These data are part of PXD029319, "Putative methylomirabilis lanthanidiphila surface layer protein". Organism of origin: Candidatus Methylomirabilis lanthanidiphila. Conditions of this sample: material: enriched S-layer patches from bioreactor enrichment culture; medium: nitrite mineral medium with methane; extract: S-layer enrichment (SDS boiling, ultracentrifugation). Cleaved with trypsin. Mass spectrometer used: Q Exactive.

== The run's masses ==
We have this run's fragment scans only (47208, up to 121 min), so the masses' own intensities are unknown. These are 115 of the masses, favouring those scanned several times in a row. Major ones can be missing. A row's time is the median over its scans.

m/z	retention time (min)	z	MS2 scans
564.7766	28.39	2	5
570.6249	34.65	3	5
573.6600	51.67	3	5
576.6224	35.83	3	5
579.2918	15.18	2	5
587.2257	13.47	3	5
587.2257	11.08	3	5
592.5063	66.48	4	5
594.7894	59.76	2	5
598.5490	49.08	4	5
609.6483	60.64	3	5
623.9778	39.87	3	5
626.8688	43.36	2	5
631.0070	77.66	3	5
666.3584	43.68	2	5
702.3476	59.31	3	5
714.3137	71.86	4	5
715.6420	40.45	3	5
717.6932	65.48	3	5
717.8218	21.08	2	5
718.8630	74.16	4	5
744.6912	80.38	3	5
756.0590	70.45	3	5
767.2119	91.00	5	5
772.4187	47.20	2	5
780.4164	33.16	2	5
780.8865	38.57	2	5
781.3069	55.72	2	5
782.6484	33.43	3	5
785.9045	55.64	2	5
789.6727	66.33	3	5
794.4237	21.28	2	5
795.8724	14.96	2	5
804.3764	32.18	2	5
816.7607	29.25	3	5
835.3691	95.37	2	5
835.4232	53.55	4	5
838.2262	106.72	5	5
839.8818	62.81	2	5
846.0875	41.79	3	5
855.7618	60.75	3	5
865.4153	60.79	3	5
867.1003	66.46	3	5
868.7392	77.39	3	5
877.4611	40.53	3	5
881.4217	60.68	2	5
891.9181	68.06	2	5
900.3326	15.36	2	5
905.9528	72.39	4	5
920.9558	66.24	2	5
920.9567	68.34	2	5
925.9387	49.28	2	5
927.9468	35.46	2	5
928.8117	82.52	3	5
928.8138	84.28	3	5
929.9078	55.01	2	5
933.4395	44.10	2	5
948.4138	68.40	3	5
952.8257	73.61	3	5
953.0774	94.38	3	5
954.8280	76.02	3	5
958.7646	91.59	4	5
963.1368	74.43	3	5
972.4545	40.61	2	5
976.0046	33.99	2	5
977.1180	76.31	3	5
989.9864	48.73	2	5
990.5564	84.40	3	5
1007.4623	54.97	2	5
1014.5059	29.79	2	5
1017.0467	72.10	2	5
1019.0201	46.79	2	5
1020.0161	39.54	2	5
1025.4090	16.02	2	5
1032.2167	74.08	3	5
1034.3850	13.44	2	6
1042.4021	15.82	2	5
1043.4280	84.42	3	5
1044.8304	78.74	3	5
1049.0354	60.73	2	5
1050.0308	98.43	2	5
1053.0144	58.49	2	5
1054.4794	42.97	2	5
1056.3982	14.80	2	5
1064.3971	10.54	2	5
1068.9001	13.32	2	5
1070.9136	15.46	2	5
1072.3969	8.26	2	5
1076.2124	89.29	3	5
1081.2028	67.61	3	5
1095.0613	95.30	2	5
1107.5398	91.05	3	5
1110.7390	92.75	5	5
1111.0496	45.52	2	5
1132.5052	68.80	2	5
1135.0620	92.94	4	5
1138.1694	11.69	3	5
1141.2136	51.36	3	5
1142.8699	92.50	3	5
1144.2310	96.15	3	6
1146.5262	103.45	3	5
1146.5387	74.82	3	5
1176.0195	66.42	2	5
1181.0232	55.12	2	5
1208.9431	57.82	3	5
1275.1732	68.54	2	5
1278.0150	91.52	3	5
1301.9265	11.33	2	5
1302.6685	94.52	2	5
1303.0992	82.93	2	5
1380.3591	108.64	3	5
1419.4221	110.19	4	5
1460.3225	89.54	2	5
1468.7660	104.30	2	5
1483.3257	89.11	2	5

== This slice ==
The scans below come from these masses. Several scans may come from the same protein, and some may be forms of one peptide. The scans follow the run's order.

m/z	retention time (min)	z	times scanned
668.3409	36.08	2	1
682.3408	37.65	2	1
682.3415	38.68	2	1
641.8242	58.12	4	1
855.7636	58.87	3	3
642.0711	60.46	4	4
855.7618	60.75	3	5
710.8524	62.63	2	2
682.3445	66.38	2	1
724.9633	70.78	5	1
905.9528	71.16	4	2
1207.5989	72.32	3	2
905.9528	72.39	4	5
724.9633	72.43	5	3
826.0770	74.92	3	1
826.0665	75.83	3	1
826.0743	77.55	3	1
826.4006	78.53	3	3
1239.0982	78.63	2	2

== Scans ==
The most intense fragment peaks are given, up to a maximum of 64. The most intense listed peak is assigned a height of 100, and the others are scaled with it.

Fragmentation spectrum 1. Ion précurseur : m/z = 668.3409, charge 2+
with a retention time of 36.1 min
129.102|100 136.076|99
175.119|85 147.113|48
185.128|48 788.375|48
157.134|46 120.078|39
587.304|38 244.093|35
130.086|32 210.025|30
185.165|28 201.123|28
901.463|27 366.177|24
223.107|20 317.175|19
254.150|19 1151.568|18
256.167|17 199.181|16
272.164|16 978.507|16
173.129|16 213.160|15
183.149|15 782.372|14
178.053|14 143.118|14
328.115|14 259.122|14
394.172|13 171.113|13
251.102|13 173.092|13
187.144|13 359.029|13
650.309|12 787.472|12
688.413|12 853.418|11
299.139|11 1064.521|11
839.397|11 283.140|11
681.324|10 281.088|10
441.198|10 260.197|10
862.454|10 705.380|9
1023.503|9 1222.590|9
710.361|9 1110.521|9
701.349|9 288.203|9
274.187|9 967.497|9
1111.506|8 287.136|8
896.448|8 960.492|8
Peptide candidates:
1. IASYISNPDDIK: 99%
Labelled peaks: 129.102 = y1-H2O, 130.086 = y1-NH3, 136.076 = Y immonium, 147.113 = y1, 157.134 = a2, 185.128 = b2, 254.150 = b3-H2O, 260.197 = y2, 272.164 = b3, 328.115 = internal PDD, 441.198 = internal PDDI, 587.304 = y5, 701.349 = y6, 788.375 = y7, 901.463 = y8, 1064.521 = y9, 1151.568 = y10, 1222.590 = y11

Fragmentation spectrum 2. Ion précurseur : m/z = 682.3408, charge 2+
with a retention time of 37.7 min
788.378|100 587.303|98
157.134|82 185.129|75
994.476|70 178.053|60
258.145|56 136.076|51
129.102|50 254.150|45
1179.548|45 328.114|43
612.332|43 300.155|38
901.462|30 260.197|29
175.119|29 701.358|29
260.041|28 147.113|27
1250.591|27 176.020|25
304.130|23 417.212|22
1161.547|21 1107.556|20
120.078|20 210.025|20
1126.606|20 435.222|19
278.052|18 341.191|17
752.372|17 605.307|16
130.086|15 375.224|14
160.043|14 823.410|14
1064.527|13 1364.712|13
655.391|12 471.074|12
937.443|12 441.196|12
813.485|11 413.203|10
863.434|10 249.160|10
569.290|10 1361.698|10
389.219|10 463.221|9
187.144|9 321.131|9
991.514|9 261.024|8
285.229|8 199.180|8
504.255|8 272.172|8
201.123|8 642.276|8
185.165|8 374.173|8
Relative to scan 1, the neutral mass is about 28.00 Da heavier. Shared peaks include scan 1's b2, y1, y2, y5, y7, y8 and y9. Moved by the same mass: scan 1's y10 to 1179.548, y11 to 1250.591.
Peptide candidates:
1. IAS(+27.99)YISNPDDIK: 90%
Labelled peaks: 129.102 = y1-H2O, 130.086 = y1-NH3, 136.076 = Y immonium, 147.113 = y1, 157.134 = a2, 185.129 = b2, 201.123 = internal IS, 260.197 = y2, 300.155 = b3, 328.114 = internal PDD, 375.224 = y3, 435.222 = a4, 441.196 = internal PDDI, 463.221 = b4, 569.290 = y5-H2O, 587.303 = y5, 788.378 = y7, 901.462 = y8, 1064.527 = y9, 1161.547 = y10-H2O, 1179.548 = y10, 1250.591 = y11

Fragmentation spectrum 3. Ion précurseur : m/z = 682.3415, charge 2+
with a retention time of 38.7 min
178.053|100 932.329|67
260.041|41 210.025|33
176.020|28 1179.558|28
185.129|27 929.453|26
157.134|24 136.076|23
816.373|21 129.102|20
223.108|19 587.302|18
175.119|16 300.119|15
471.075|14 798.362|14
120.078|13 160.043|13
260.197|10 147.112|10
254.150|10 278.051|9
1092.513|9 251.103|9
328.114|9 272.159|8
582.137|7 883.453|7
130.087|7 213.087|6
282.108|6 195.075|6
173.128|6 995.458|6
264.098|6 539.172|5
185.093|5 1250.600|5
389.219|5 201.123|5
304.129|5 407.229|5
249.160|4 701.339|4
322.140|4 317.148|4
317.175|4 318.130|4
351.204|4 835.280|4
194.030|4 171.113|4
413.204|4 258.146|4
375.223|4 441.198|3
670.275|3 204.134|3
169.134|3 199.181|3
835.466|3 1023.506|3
Same precursor as scan 2. A modification may sit on another residue here, which would move the fragments between the two sites. Shared peaks include scan 2's b2, y1, y2, y3, y5, y10 and y11.
Peptide candidates:
1. IASYIS(+27.99)NPDDIK: 90%
Labelled peaks: 129.102 = y1-H2O, 130.087 = y1-NH3, 136.076 = Y immonium, 147.112 = y1, 157.134 = a2, 185.129 = b2, 254.150 = b3-H2O, 260.197 = y2, 272.159 = b3, 304.129 = internal ASY-H2O, 322.140 = internal ASY, 328.114 = internal PDD, 375.223 = y3, 441.198 = internal PDDI, 587.302 = y5, 701.339 = y6, 798.362 = y7-H2O, 816.373 = y7, 929.453 = y8, 1092.513 = y9, 1179.558 = y10, 1250.600 = y11

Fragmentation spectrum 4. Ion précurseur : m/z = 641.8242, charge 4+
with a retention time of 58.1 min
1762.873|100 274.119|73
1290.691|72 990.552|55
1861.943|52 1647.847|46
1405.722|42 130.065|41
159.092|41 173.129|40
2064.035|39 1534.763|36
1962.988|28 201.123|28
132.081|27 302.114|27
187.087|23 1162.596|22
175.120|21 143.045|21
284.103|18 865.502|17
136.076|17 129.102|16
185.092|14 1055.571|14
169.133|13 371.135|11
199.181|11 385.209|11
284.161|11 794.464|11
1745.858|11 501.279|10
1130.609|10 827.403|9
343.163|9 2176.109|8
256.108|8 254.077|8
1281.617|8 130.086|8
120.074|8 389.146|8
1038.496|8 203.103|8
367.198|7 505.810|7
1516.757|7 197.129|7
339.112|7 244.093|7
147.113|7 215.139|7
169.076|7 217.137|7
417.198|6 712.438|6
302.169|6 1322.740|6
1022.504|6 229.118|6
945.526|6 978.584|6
Peptide candidates:
1. DWSLTTVDLENKGDAYVRPTQR: 90%
Labelled peaks: 136.076 = Y immonium, 159.092 = W immonium, 175.120 = y1, 244.093 = internal GDA, 274.119 = a2, 284.103 = b2-H2O, 284.161 = internal SLT-H2O, 302.114 = b2, 302.169 = internal SLT, 371.135 = b3-H2O, 389.146 = b3, 417.198 = internal TTVD, 501.279 = y4, 990.552 = y8, 1162.596 = y10, 1290.691 = y11, 1516.757 = y13-NH3

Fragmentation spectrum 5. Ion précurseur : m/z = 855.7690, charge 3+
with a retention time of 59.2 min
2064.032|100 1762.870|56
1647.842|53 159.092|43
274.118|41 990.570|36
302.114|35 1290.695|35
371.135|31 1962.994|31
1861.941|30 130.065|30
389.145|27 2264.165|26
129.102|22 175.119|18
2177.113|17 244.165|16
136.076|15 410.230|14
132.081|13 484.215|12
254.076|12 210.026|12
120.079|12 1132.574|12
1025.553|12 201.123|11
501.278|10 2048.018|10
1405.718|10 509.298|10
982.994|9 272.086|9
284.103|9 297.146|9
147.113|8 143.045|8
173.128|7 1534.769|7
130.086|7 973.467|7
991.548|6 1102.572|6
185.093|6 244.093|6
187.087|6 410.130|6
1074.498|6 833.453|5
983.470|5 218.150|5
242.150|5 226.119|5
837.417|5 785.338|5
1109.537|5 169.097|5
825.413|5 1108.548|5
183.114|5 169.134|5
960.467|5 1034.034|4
Relative to scan 4, this peptide measures about 1.02 Da heavier. Shared peaks include that scan's b2, b3, y1, y4 and y11.
Peptide candidates:
1. DWSLTTVDLEN(+0.98)KGDAYVRPTQR: 85%
2. anything else: 15%
Labelled peaks: 136.076 = Y immonium, 159.092 = W immonium, 173.128 = internal SL-CO, 175.119 = y1, 183.114 = internal SL-H2O, 201.123 = internal SL, 244.093 = internal GDA, 274.118 = a2, 284.103 = b2-H2O, 302.114 = b2, 371.135 = b3-H2O, 389.145 = b3, 484.215 = b4-H2O, 501.278 = y4, 1132.574 = y20^2, 1290.695 = y11, 1405.718 = y12, 1534.769 = y13, 1647.842 = y14, 1762.870 = y15, 1861.941 = y16, 1962.994 = y17, 2064.032 = y18, 2177.113 = y19, 2264.165 = y20

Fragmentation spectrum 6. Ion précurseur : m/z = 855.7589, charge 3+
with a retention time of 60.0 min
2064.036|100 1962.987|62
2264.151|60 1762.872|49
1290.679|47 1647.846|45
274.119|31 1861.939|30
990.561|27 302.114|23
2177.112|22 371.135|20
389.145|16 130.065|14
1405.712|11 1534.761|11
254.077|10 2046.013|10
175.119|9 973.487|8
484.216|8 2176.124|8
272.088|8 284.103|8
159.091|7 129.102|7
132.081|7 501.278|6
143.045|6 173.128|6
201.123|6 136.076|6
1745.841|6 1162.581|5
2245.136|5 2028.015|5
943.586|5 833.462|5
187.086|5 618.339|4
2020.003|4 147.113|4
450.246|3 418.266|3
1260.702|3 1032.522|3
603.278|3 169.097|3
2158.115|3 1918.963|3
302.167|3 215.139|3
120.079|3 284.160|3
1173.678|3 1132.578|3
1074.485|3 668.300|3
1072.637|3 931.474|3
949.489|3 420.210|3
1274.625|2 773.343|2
Same precursor as scan 5. The peaks in common include that scan's y14, y15, y16, y17, y18, y19, y20 and y20^2.
Peptide candidates:
1. DWSLTTVDLEN(+0.98)KGDAYVRPTQR: 98%
Labelled peaks: 136.076 = Y immonium, 159.091 = W immonium, 173.128 = internal SL-CO, 175.119 = y1, 201.123 = internal SL, 215.139 = internal LT, 274.119 = a2, 284.103 = b2-H2O, 302.114 = b2, 371.135 = b3-H2O, 389.145 = b3, 484.216 = b4-H2O, 501.278 = y4, 603.278 = b5, 931.474 = y16^2, 973.487 = y17-NH3^2, 1032.522 = y18^2, 1132.578 = y20^2, 1405.712 = y12, 1534.761 = y13, 1647.846 = y14, 1745.841 = y15-NH3, 1762.872 = y15, 1861.939 = y16, 1962.987 = y17, 2046.013 = y18-H2O, 2064.036 = y18, 2177.112 = y19, 2264.151 = y20

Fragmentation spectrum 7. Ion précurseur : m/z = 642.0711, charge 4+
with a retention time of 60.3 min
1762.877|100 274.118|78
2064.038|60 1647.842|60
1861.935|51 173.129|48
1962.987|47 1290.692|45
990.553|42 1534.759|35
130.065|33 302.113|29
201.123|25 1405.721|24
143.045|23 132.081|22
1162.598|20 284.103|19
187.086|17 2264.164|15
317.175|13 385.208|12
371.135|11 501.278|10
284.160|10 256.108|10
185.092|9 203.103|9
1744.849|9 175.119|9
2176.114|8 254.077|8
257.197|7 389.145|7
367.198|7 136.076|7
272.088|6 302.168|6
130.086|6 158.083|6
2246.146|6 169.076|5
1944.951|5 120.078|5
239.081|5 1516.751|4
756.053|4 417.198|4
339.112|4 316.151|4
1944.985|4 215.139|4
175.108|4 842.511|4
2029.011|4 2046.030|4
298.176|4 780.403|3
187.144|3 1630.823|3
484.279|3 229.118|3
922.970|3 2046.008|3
The same neutral mass as scan 6, in a different charge state and at about the same time. The peaks in common include scan 6's y12, y13, y14, y15, y16, y17, y18 and y20.
Peptide candidates:
1. DWSLTTVDLEN(+0.98)KGDAYVRPTQR: 95%
Labelled peaks: 136.076 = Y immonium, 173.129 = internal SL-CO, 175.108 = internal TT-CO, 175.119 = y1, 185.092 = internal TT-H2O, 187.144 = internal LT-CO, 201.123 = internal SL, 203.103 = internal TT, 215.139 = internal LT, 229.118 = internal DL, 274.118 = a2, 284.103 = b2-H2O, 302.113 = b2, 316.151 = internal TVD, 371.135 = b3-H2O, 389.145 = b3, 417.198 = internal TTVD, 501.278 = y4, 922.970 = y16-NH3^2, 990.553 = y8, 1162.598 = y10, 1290.692 = y11, 1405.721 = y12, 1516.751 = y13-H2O, 1534.759 = y13, 1630.823 = y14-NH3, 1647.842 = y14, 1744.849 = y15-H2O, 1762.877 = y15, 1861.935 = y16, 1944.985 = y17-H2O, 1962.987 = y17, 2046.030 = y18-H2O, 2064.038 = y18, 2246.146 = y20-H2O, 2264.164 = y20

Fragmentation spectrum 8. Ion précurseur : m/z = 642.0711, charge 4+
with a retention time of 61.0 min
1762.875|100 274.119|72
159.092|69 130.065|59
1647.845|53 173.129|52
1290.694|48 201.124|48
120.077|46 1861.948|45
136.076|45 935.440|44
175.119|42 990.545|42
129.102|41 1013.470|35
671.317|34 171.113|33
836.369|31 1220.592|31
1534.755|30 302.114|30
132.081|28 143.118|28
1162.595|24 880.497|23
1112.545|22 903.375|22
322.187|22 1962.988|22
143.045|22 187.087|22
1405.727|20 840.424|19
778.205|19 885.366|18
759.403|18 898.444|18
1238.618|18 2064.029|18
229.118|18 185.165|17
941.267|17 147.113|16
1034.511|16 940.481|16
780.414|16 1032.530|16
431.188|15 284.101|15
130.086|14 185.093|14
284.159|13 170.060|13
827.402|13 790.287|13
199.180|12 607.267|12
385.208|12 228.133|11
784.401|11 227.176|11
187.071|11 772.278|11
Same precursor as scan 7. Recurring here: that scan's y11, y12, y13, y14, y15, y16, y17 and y18.
Peptide candidates:
1. DWSLTTVDLEN(+0.98)KGDAYVRPTQR: 90%
Labelled peaks: 136.076 = Y immonium, 159.092 = W immonium, 175.119 = y1, 274.119 = a2, 284.101 = b2-H2O, 302.114 = b2, 990.545 = y8, 1032.530 = y18^2, 1162.595 = y10, 1290.694 = y11, 1405.727 = y12, 1534.755 = y13, 1647.845 = y14, 1762.875 = y15, 1861.948 = y16, 1962.988 = y17, 2064.029 = y18

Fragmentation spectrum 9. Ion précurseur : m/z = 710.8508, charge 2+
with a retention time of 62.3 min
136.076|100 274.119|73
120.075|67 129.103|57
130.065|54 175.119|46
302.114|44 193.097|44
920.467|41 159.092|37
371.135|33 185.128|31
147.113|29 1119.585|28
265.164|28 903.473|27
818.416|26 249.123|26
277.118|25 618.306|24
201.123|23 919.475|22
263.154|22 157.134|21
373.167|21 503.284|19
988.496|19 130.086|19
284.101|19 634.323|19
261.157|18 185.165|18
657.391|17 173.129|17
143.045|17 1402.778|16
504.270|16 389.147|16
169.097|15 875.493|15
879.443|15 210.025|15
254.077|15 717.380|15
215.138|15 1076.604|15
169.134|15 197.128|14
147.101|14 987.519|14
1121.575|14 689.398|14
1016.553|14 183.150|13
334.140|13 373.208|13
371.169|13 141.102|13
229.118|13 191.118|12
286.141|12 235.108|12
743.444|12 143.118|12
Compared with scan 4, the neutral mass is about 1143.58 Da lighter. The peaks in common include that scan's b2 and b3. Shifted by that mass: that scan's y11 to 147.113 (y1 here).
Peptide candidates:
1. DWSLTTVDLENK: 99%
Labelled peaks: 129.103 = y1-H2O, 130.086 = y1-NH3, 147.113 = y1, 159.092 = W immonium, 261.157 = y2, 274.119 = a2, 284.101 = b2-H2O, 302.114 = b2, 371.135 = b3-H2O, 389.147 = b3, 503.284 = y4, 618.306 = y5, 717.380 = y6, 919.475 = y8, 1119.585 = y10

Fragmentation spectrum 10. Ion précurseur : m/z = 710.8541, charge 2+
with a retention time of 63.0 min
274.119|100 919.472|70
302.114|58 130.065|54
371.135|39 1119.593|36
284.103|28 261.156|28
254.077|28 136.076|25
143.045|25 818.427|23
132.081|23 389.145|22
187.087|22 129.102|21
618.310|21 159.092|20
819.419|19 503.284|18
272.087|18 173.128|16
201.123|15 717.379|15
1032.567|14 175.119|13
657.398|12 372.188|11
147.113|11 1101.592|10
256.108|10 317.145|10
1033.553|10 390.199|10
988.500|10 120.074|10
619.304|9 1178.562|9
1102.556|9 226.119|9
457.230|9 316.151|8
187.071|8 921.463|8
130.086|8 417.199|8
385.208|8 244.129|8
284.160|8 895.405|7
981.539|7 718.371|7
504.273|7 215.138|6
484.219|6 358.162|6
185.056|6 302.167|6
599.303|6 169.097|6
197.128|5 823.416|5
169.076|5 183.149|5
The same precursor as scan 9. Recurring here: scan 9's b3, y1, y2, y4, y5, y6, y8 and y10.
Peptide candidates:
1. DWSLTTVDLENK: 99%
Labelled peaks: 129.102 = y1-H2O, 130.086 = y1-NH3, 147.113 = y1, 159.092 = W immonium, 173.128 = internal SL-CO, 197.128 = internal LT-H2O, 201.123 = internal SL, 215.138 = internal LT, 244.129 = y2-NH3, 261.156 = y2, 274.119 = a2, 284.103 = b2-H2O, 302.114 = b2, 316.151 = internal TVD, 358.162 = internal DLE, 371.135 = b3-H2O, 372.188 = y3-H2O, 389.145 = b3, 390.199 = y3, 417.199 = internal TTVD, 457.230 = internal VDLE, 484.219 = b4-H2O, 503.284 = y4, 618.310 = y5, 717.379 = y6, 818.427 = y7, 919.472 = y8, 1032.567 = y9, 1102.556 = y10-NH3, 1119.593 = y10

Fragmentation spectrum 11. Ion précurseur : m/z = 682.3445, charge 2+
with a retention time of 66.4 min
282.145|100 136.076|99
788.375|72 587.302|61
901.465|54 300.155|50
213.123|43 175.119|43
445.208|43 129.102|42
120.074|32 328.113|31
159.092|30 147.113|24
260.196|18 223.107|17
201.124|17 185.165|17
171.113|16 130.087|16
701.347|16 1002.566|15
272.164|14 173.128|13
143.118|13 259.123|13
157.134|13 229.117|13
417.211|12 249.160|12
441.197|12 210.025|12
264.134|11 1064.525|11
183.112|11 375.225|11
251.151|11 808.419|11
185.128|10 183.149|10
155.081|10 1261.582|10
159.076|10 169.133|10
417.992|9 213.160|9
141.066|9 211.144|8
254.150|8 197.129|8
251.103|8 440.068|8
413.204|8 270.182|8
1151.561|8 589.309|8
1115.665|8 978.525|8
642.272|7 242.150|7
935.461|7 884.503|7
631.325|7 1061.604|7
The same precursor as scan 3, but 28 min later. A modification may sit on another residue here, which would move the fragments between the two sites. The peaks in common include scan 3's y1, y2, y3, y5 and y6.
Peptide candidates:
1. (+27.99)-IASYISNPDDIK: 90%
Labelled peaks: 129.102 = y1-H2O, 130.087 = y1-NH3, 136.076 = Y immonium, 141.066 = internal AS-H2O, 147.113 = y1, 159.076 = internal AS, 173.128 = internal IS-CO, 183.112 = internal IS-H2O, 185.128 = a2, 201.124 = internal IS, 213.123 = b2, 223.107 = internal SY-CO, 229.117 = internal DI, 251.103 = internal SY, 260.196 = y2, 272.164 = a3, 282.145 = b3-H2O, 300.155 = b3, 328.113 = internal PDD, 375.225 = y3, 441.197 = internal PDDI, 445.208 = b4-H2O, 587.302 = y5, 701.347 = y6, 788.375 = y7, 901.465 = y8, 1064.525 = y9, 1151.561 = y10

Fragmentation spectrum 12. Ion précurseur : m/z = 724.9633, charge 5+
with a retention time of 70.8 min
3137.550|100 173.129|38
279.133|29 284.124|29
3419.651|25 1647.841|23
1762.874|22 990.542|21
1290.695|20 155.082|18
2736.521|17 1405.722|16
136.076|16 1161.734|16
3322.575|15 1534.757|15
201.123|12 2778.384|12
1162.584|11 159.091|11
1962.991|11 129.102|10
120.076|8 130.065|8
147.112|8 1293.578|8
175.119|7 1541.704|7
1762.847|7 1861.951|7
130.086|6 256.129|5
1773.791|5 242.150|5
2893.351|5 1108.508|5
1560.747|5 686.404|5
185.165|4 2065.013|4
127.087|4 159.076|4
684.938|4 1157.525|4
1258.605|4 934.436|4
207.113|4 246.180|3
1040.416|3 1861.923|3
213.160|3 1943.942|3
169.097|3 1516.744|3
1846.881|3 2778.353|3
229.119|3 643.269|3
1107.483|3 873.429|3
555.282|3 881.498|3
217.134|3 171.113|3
Compared with scan 5, this peptide measures about 1055.49 Da heavier. The peaks in common include scan 5's y1, y11, y12, y13, y14, y15, y16 and y17.
Peptide candidates:
1. SLPGEPFN(+0.98)GRDWSLTTVDLEN(+0.98)KGDAYVRPTQR: 85%
2. SLPGEPFNGRDWSLTTVDLEN(+0.98)KGDAYVRPTQR as its M+1 isotope: 5%
Labelled peaks under the best match: 127.087 = internal PG-CO, 136.076 = Y immonium, 155.082 = internal PG, 159.091 = W immonium, 173.129 = a2, 175.119 = y1, 201.123 = b2, 229.119 = internal DL, 284.124 = internal PGE, 643.269 = internal PGEPFN(+0.98), 684.938 = y30^5, 873.429 = y15-NH3^2, 990.542 = y8, 1157.525 = b21-NH3^2, 1162.584 = y10, 1258.605 = b23^2, 1290.695 = y11, 1405.722 = y12, 1516.744 = y13-H2O, 1534.757 = y13, 1560.747 = b28^2, 1647.841 = y14, 1762.874 = y15, 1861.951 = y16, 1962.991 = y17, 2778.384 = y24, 3137.550 = y27

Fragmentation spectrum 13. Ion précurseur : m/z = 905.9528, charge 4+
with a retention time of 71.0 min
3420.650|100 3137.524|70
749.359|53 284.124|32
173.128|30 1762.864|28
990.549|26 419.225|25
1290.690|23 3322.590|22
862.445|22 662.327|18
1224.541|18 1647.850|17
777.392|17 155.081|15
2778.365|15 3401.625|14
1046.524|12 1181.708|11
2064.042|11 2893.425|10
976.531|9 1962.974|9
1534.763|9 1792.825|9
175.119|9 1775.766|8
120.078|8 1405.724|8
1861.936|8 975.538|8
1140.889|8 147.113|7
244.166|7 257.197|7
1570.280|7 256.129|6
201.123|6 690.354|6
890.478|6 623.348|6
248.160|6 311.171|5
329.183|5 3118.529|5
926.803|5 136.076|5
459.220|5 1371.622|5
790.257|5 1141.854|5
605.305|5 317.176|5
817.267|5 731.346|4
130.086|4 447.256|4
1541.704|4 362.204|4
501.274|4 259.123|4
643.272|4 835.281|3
The same neutral mass as scan 12, at another charge and at about the same time. The peaks in common include that scan's y12, y13, y14, y15, y16, y17, y24 and y27.
Peptide candidates:
1. SLPGEPFN(+0.98)GRDWSLTTVDLEN(+0.98)KGDAYVRPTQR: 50%
2. SLPGEPFNGRDWSLTTVDLEN(+0.98)KGDAYVRPTQR as its M+1 isotope: 30%
3. anything else: 20%
Labelled peaks under the best match: 120.078 = F immonium, 136.076 = Y immonium, 155.081 = internal PG, 173.128 = a2, 175.119 = y1, 201.123 = b2, 284.124 = internal PGE, 501.274 = y4, 643.272 = internal PGEPFN(+0.98), 926.803 = y24^3, 990.549 = y8, 1046.524 = y27^3, 1140.889 = y30^3, 1290.690 = y11, 1405.724 = y12, 1534.763 = y13, 1647.850 = y14, 1762.864 = y15, 1861.936 = y16, 1962.974 = y17, 2064.042 = y18, 2778.365 = y24, 2893.425 = y25, 3137.524 = y27, 3420.650 = y30

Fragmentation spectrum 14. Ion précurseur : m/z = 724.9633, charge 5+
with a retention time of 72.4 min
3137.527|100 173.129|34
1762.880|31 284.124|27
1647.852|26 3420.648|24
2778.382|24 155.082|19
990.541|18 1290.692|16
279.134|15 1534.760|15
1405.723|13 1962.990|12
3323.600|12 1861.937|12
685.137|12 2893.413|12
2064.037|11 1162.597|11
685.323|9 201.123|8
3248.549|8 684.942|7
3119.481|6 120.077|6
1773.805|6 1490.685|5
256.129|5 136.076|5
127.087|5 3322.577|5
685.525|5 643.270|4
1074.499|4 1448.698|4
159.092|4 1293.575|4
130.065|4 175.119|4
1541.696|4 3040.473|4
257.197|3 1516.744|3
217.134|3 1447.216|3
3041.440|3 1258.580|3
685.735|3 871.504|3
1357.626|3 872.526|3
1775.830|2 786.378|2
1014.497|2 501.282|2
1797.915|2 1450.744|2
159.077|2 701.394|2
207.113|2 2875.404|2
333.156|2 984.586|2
Same precursor as scan 12, but 2 min later. Recurring here: that scan's y12, y13, y14, y15, y16, y17, y24 and y27.
Peptide candidates:
1. SLPGEPFN(+0.98)GRDWSLTTVDLEN(+0.98)KGDAYVRPTQR: 95%
Labelled peaks: 127.087 = internal PG-CO, 136.076 = Y immonium, 155.082 = internal PG, 159.092 = W immonium, 173.129 = a2, 175.119 = y1, 201.123 = b2, 284.124 = internal PGE, 501.282 = y4, 643.270 = internal PGEPFN(+0.98), 990.541 = y8, 1162.597 = y10, 1290.692 = y11, 1357.626 = b12, 1405.723 = y12, 1447.216 = y25^2, 1516.744 = y13-H2O, 1534.760 = y13, 1647.852 = y14, 1762.880 = y15, 1861.937 = y16, 1962.990 = y17, 2064.037 = y18, 2778.382 = y24, 2875.404 = y25-H2O, 2893.413 = y25, 3040.473 = y26, 3137.527 = y27, 3248.549 = y28-H2O, 3323.600 = y29, 3420.648 = y30

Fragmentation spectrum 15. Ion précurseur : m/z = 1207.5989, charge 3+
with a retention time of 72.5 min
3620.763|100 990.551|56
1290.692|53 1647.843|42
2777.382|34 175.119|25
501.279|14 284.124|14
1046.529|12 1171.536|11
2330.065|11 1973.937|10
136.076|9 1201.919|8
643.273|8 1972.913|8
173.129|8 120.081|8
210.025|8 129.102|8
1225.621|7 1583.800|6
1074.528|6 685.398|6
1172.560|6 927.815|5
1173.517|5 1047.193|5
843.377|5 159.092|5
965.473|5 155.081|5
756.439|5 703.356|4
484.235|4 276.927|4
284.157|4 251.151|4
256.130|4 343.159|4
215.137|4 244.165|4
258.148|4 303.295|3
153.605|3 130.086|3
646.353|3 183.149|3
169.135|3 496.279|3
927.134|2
Same neutral mass as scan 12, at another charge, but 2 min later. Shared peaks include scan 12's y1, y8, y11 and y14.
Peptide candidates:
1. SLPGEPFN(+0.98)GRDWSLTTVDLEN(+0.98)KGDAYVRPTQR: 80%
2. anything else: 20%
Labelled peaks: 120.081 = F immonium, 136.076 = Y immonium, 155.081 = internal PG, 159.092 = W immonium, 173.129 = a2, 175.119 = y1, 215.137 = internal LT, 284.124 = internal PGE, 484.235 = b5, 501.279 = y4, 643.273 = internal PGEPFN(+0.98), 703.356 = y12^2, 756.439 = y6, 843.377 = b8, 990.551 = y8, 1171.536 = b11, 1201.919 = p-NH3^3, 1225.621 = y21^2, 1290.692 = y11, 1647.843 = y14, 1973.937 = b18, 3620.763 = p

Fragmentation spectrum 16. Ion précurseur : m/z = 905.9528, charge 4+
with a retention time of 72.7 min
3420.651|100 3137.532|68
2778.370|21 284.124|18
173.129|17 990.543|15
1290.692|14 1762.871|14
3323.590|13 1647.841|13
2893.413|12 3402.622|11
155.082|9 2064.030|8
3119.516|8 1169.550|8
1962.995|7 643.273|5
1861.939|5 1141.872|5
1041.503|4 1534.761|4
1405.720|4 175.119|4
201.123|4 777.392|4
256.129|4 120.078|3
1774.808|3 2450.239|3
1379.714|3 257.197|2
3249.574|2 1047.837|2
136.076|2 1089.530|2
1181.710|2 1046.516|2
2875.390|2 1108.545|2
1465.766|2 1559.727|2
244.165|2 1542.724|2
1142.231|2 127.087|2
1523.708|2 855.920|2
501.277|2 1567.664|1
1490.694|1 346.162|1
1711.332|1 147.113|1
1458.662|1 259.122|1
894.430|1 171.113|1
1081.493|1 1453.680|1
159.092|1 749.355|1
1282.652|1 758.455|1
The same neutral mass as scan 12, in a different charge state, but 2 min later. Shared peaks include that scan's y12, y13, y14, y15, y16, y17, y24 and y27.
Peptide candidates:
1. SLPGEPFN(+0.98)GRDWSLTTVDLEN(+0.98)KGDAYVRPTQR: 85%
2. anything else: 15%
Labelled peaks: 127.087 = internal PG-CO, 136.076 = Y immonium, 155.082 = internal PG, 159.092 = W immonium, 173.129 = a2, 175.119 = y1, 201.123 = b2, 284.124 = internal PGE, 501.277 = y4, 643.273 = internal PGEPFN(+0.98), 855.920 = y30^4, 990.543 = y8, 1046.516 = y27^3, 1089.530 = y28^3, 1290.692 = y11, 1405.720 = y12, 1534.761 = y13, 1647.841 = y14, 1762.871 = y15, 1861.939 = y16, 1962.995 = y17, 2064.030 = y18, 2450.239 = y21, 2778.370 = y24, 2875.390 = y25-H2O, 2893.413 = y25, 3119.516 = y27-H2O, 3137.532 = y27, 3249.574 = y28-NH3, 3323.590 = y29, 3402.622 = y30-H2O, 3420.651 = y30

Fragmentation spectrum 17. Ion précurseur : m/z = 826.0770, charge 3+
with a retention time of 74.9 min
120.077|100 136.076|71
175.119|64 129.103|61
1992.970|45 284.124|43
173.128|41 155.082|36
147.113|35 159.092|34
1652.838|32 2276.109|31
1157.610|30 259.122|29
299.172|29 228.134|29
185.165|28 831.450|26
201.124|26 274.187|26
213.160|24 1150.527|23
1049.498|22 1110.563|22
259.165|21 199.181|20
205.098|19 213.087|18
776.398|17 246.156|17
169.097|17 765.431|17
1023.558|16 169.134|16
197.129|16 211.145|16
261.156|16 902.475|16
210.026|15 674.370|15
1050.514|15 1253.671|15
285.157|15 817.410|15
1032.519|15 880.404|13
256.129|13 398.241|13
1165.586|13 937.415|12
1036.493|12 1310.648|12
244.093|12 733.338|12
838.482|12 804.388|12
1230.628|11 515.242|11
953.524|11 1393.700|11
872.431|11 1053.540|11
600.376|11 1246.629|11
Peptide candidates:
1. SLPGEPFN(+0.98)GRDWSLTTVDLENK: 45%
2. anything else: 55%
Labelled peaks: 129.103 = y1-H2O, 147.113 = y1, 159.092 = W immonium, 173.128 = a2, 201.124 = b2, 261.156 = y2, 817.410 = y14^2, 1992.970 = y17, 2276.109 = y20

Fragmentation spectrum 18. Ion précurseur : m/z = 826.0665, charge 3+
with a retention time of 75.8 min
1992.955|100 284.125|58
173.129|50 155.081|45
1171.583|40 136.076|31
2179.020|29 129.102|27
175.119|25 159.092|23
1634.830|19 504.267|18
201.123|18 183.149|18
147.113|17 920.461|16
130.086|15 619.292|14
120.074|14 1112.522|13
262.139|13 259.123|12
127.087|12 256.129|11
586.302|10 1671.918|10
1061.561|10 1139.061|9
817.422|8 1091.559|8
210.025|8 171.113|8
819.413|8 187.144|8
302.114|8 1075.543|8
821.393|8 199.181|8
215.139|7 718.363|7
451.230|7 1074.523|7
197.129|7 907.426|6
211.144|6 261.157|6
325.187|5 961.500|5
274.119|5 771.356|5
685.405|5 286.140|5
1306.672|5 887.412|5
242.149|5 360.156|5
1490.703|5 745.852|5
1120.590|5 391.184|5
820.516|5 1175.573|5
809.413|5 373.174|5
Against scan 14, the neutral mass is about 1144.60 Da lighter. Shared peaks include scan 14's b2. Moved by the same mass: that scan's y27 to 1992.955 (y17 here), y29 to 2179.020 (y19 here).
Peptide candidates:
1. SLPGEPFNGRDWSLTTVDLEN(+0.98)K: 90%
Labelled peaks: 127.087 = internal PG-CO, 129.102 = y1-H2O, 130.086 = y1-NH3, 147.113 = y1, 155.081 = internal PG, 159.092 = W immonium, 173.129 = a2, 183.149 = internal LP-CO, 187.144 = internal LT-CO, 197.129 = internal LT-H2O, 201.123 = b2, 211.144 = internal LP, 215.139 = internal LT, 262.139 = y2, 274.119 = internal WS, 284.125 = internal PGE, 302.114 = internal DW, 373.174 = y3-H2O, 391.184 = y3, 504.267 = y4, 619.292 = y5, 718.363 = y6, 819.413 = y7, 920.461 = y8, 1120.590 = y10, 1306.672 = y11, 1634.830 = y14, 1992.955 = y17, 2179.020 = y19

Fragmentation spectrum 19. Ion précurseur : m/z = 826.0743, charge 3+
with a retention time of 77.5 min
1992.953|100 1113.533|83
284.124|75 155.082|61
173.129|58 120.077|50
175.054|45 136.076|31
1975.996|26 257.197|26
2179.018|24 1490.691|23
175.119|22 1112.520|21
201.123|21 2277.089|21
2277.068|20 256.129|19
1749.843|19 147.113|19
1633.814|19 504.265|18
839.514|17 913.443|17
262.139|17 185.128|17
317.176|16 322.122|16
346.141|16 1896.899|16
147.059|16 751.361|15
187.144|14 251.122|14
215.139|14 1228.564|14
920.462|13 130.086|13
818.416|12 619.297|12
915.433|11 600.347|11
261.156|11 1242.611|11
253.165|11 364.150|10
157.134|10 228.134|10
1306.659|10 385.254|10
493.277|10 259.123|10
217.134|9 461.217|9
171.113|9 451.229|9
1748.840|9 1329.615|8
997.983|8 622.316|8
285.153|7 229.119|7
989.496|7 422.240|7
The same precursor as scan 18, but 2 min later. Shared peaks include scan 18's y1, y2, y4, y5, y8, y11, y17 and y19.
Peptide candidates:
1. SLPGEPFNGRDWSLTTVDLEN(+0.98)K: 90%
Labelled peaks: 130.086 = y1-NH3, 147.113 = y1, 173.129 = a2, 201.123 = b2, 262.139 = y2, 284.124 = internal PGE, 504.265 = y4, 619.297 = y5, 920.462 = y8, 1306.659 = y11, 1748.840 = y15, 1992.953 = y17, 2179.018 = y19

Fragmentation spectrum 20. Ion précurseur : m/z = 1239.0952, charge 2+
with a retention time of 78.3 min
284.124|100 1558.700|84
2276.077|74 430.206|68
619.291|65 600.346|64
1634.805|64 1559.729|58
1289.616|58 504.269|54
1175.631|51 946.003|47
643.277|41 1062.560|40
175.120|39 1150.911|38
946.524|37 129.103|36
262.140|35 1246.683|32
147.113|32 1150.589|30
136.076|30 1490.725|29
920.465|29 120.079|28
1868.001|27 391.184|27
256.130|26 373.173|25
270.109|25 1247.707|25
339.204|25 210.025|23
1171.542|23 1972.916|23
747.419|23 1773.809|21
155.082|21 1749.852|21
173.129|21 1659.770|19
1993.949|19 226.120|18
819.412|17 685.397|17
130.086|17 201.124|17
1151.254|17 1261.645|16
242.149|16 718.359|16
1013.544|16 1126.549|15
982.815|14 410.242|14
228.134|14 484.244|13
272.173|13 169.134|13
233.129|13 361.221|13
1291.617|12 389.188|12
Compared with scan 19, this peptide measures about 0.97 Da heavier. Recurring here: scan 19's b2, y1, y2, y4, y5 and y8. Moved by the same mass: scan 19's y15 to 1749.852, y17 to 1993.949.
Peptide candidates:
1. SLPGEPFN(+0.98)GRDWSLTTVDLEN(+0.98)K: 98%
Labelled peaks: 120.079 = F immonium, 129.103 = y1-H2O, 130.086 = y1-NH3, 147.113 = y1, 173.129 = a2, 201.124 = b2, 262.140 = y2, 284.124 = internal PGE, 373.173 = y3-H2O, 391.184 = y3, 484.244 = b5, 504.269 = y4, 619.291 = y5, 643.277 = internal PGEPFN(+0.98), 718.359 = y6, 819.412 = y7, 920.465 = y8, 1171.542 = b11, 1289.616 = y11-NH3, 1634.805 = y14, 1749.852 = y15, 1993.949 = y17

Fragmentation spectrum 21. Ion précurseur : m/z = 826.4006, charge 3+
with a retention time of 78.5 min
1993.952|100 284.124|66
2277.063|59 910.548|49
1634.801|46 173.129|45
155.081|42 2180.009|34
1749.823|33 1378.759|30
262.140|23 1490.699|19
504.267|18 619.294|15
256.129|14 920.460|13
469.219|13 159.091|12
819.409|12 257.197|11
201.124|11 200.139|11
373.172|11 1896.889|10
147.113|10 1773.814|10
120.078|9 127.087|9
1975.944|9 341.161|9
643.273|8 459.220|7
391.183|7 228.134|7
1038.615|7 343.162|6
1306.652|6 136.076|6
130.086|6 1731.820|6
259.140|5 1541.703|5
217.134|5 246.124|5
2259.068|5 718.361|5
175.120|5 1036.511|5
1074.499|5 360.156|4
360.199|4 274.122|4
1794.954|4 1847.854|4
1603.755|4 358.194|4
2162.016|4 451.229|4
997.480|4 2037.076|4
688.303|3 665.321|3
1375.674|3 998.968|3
Same neutral mass as scan 20, in a different charge state and at about the same time. Recurring here: that scan's y4, y5, y6, y7, y8, y14, y15 and y17.
Peptide candidates:
1. SLPGEPFN(+0.98)GRDWSLTTVDLEN(+0.98)K: 98%
Labelled peaks: 127.087 = internal PG-CO, 130.086 = y1-NH3, 147.113 = y1, 155.081 = internal PG, 159.091 = W immonium, 173.129 = a2, 201.124 = b2, 262.140 = y2, 284.124 = internal PGE, 360.156 = internal PFN(+0.98), 373.172 = y3-H2O, 391.183 = y3, 504.267 = y4, 619.294 = y5, 643.273 = internal PGEPFN(+0.98), 688.303 = internal PFN(+0.98)GRD, 718.361 = y6, 819.409 = y7, 920.460 = y8, 997.480 = y17^2, 1306.652 = y11, 1634.801 = y14, 1731.820 = y15-H2O, 1749.823 = y15, 1896.889 = y16, 1975.944 = y17-H2O, 1993.952 = y17, 2162.016 = y19-H2O, 2180.009 = y19, 2259.068 = y20-H2O, 2277.063 = y20

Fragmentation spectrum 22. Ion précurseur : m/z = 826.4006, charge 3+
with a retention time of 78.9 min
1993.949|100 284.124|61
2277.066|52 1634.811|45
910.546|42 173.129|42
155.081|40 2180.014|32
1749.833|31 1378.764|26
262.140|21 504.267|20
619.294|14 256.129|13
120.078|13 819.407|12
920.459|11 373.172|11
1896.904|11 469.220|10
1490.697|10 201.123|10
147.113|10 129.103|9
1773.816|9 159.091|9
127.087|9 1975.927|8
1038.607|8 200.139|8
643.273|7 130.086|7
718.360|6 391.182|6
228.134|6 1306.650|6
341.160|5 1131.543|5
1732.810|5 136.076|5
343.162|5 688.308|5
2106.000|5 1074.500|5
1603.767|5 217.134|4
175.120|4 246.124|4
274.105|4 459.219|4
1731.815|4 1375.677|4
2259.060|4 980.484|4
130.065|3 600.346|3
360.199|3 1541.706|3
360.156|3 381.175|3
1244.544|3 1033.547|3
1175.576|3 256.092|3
The same precursor as scan 21 and at about the same time. Recurring here: that scan's y8, y11, y14, y15, y16, y17, y19 and y20.
Peptide candidates:
1. SLPGEPFN(+0.98)GRDWSLTTVDLEN(+0.98)K: 95%
Labelled peaks: 127.087 = internal PG-CO, 129.103 = y1-H2O, 130.086 = y1-NH3, 147.113 = y1, 155.081 = internal PG, 159.091 = W immonium, 173.129 = a2, 201.123 = b2, 262.140 = y2, 284.124 = internal PGE, 360.156 = internal PFN(+0.98), 373.172 = y3-H2O, 381.175 = internal PGEP, 391.182 = y3, 504.267 = y4, 619.294 = y5, 643.273 = internal PGEPFN(+0.98), 688.308 = internal PFN(+0.98)GRD, 718.360 = y6, 819.407 = y7, 920.459 = y8, 1033.547 = y9, 1306.650 = y11, 1634.811 = y14, 1731.815 = y15-H2O, 1732.810 = y15-NH3, 1749.833 = y15, 1896.904 = y16, 1975.927 = y17-H2O, 1993.949 = y17, 2180.014 = y19, 2259.060 = y20-H2O, 2277.066 = y20

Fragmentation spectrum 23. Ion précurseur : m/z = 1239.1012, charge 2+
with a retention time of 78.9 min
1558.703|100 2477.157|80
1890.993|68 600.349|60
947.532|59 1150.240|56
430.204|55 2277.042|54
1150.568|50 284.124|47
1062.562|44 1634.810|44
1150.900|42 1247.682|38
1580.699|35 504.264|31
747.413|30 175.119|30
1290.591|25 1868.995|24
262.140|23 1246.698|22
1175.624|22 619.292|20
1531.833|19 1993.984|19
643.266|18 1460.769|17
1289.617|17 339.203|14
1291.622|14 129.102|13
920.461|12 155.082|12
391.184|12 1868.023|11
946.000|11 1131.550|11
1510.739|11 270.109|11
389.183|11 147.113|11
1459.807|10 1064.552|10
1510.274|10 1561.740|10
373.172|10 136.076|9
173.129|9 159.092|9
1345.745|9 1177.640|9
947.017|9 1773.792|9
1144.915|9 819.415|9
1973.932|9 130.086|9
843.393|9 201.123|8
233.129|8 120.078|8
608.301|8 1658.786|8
The same neutral mass as scan 21, in a different charge state and at about the same time. The peaks in common include that scan's y3, y4, y5, y7, y8, y14, y17 and y20.
Peptide candidates:
1. SLPGEPFN(+0.98)GRDWSLTTVDLEN(+0.98)K: 90%
Labelled peaks: 120.078 = F immonium, 129.102 = y1-H2O, 130.086 = y1-NH3, 147.113 = y1, 159.092 = W immonium, 173.129 = a2, 201.123 = b2, 262.140 = y2, 284.124 = internal PGE, 373.172 = y3-H2O, 391.184 = y3, 504.264 = y4, 619.292 = y5, 819.415 = y7, 843.393 = b8, 920.461 = y8, 1289.617 = y11-NH3, 1634.810 = y14, 1658.786 = b15, 1973.932 = b18, 1993.984 = y17, 2277.042 = y20

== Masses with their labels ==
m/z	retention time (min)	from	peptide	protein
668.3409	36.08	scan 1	IASYISNPDDIK	Nitric-oxide reductase (A0A564ZL33)
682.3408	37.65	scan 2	IAS(+27.99)YISNPDDIK	Nitric-oxide reductase (A0A564ZL33)
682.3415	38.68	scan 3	IASYIS(+27.99)NPDDIK	Nitric-oxide reductase (A0A564ZL33)
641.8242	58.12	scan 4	DWSLTTVDLENKGDAYVRPTQR	Nitric-oxide reductase (A0A564ZL33)
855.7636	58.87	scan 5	DWSLTTVDLEN(+0.98)KGDAYVRPTQR	Nitric-oxide reductase (A0A564ZL33)
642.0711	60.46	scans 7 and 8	DWSLTTVDLEN(+0.98)KGDAYVRPTQR	Nitric-oxide reductase (A0A564ZL33)
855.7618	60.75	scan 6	DWSLTTVDLEN(+0.98)KGDAYVRPTQR	Nitric-oxide reductase (A0A564ZL33)
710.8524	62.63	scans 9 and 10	DWSLTTVDLENK	Nitric-oxide reductase (A0A564ZL33)
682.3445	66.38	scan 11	(+27.99)-IASYISNPDDIK	Nitric-oxide reductase (A0A564ZL33)
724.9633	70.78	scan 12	SLPGEPFN(+0.98)GRDWSLTTVDLEN(+0.98)KGDAYVRPTQR	Nitric-oxide reductase (A0A564ZL33)
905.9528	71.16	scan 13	SLPGEPFN(+0.98)GRDWSLTTVDLEN(+0.98)KGDAYVRPTQR (uncertain)	Nitric-oxide reductase (A0A564ZL33), if the peptide is right
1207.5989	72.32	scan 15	SLPGEPFN(+0.98)GRDWSLTTVDLEN(+0.98)KGDAYVRPTQR (uncertain)	Nitric-oxide reductase (A0A564ZL33), if the peptide is right
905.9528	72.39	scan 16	SLPGEPFN(+0.98)GRDWSLTTVDLEN(+0.98)KGDAYVRPTQR	Nitric-oxide reductase (A0A564ZL33)
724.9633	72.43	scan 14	SLPGEPFN(+0.98)GRDWSLTTVDLEN(+0.98)KGDAYVRPTQR	Nitric-oxide reductase (A0A564ZL33)
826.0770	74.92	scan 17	SLPGEPFN(+0.98)GRDWSLTTVDLENK (only a guess)	Nitric-oxide reductase (A0A564ZL33), if the peptide is right
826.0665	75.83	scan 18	SLPGEPFNGRDWSLTTVDLEN(+0.98)K	Nitric-oxide reductase (A0A564ZL33)
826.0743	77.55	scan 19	SLPGEPFNGRDWSLTTVDLEN(+0.98)K	Nitric-oxide reductase (A0A564ZL33)
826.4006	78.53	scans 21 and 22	SLPGEPFN(+0.98)GRDWSLTTVDLEN(+0.98)K	Nitric-oxide reductase (A0A564ZL33)
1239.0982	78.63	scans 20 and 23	SLPGEPFN(+0.98)GRDWSLTTVDLEN(+0.98)K	Nitric-oxide reductase (A0A564ZL33)

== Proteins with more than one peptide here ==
- Scans 1, 2, 3, 4, 5, 6, 7, 8, 9, 10, 11, 12, 14, 16, 18, 19, 20, 21, 22 and 23: 5 peptides of Nitric-oxide reductase (MELA_02434, A0A564ZL33). These scans cover residues 197-208 and 277-308 of its 813 residues. Scans 13, 15 and 17 may belong here too.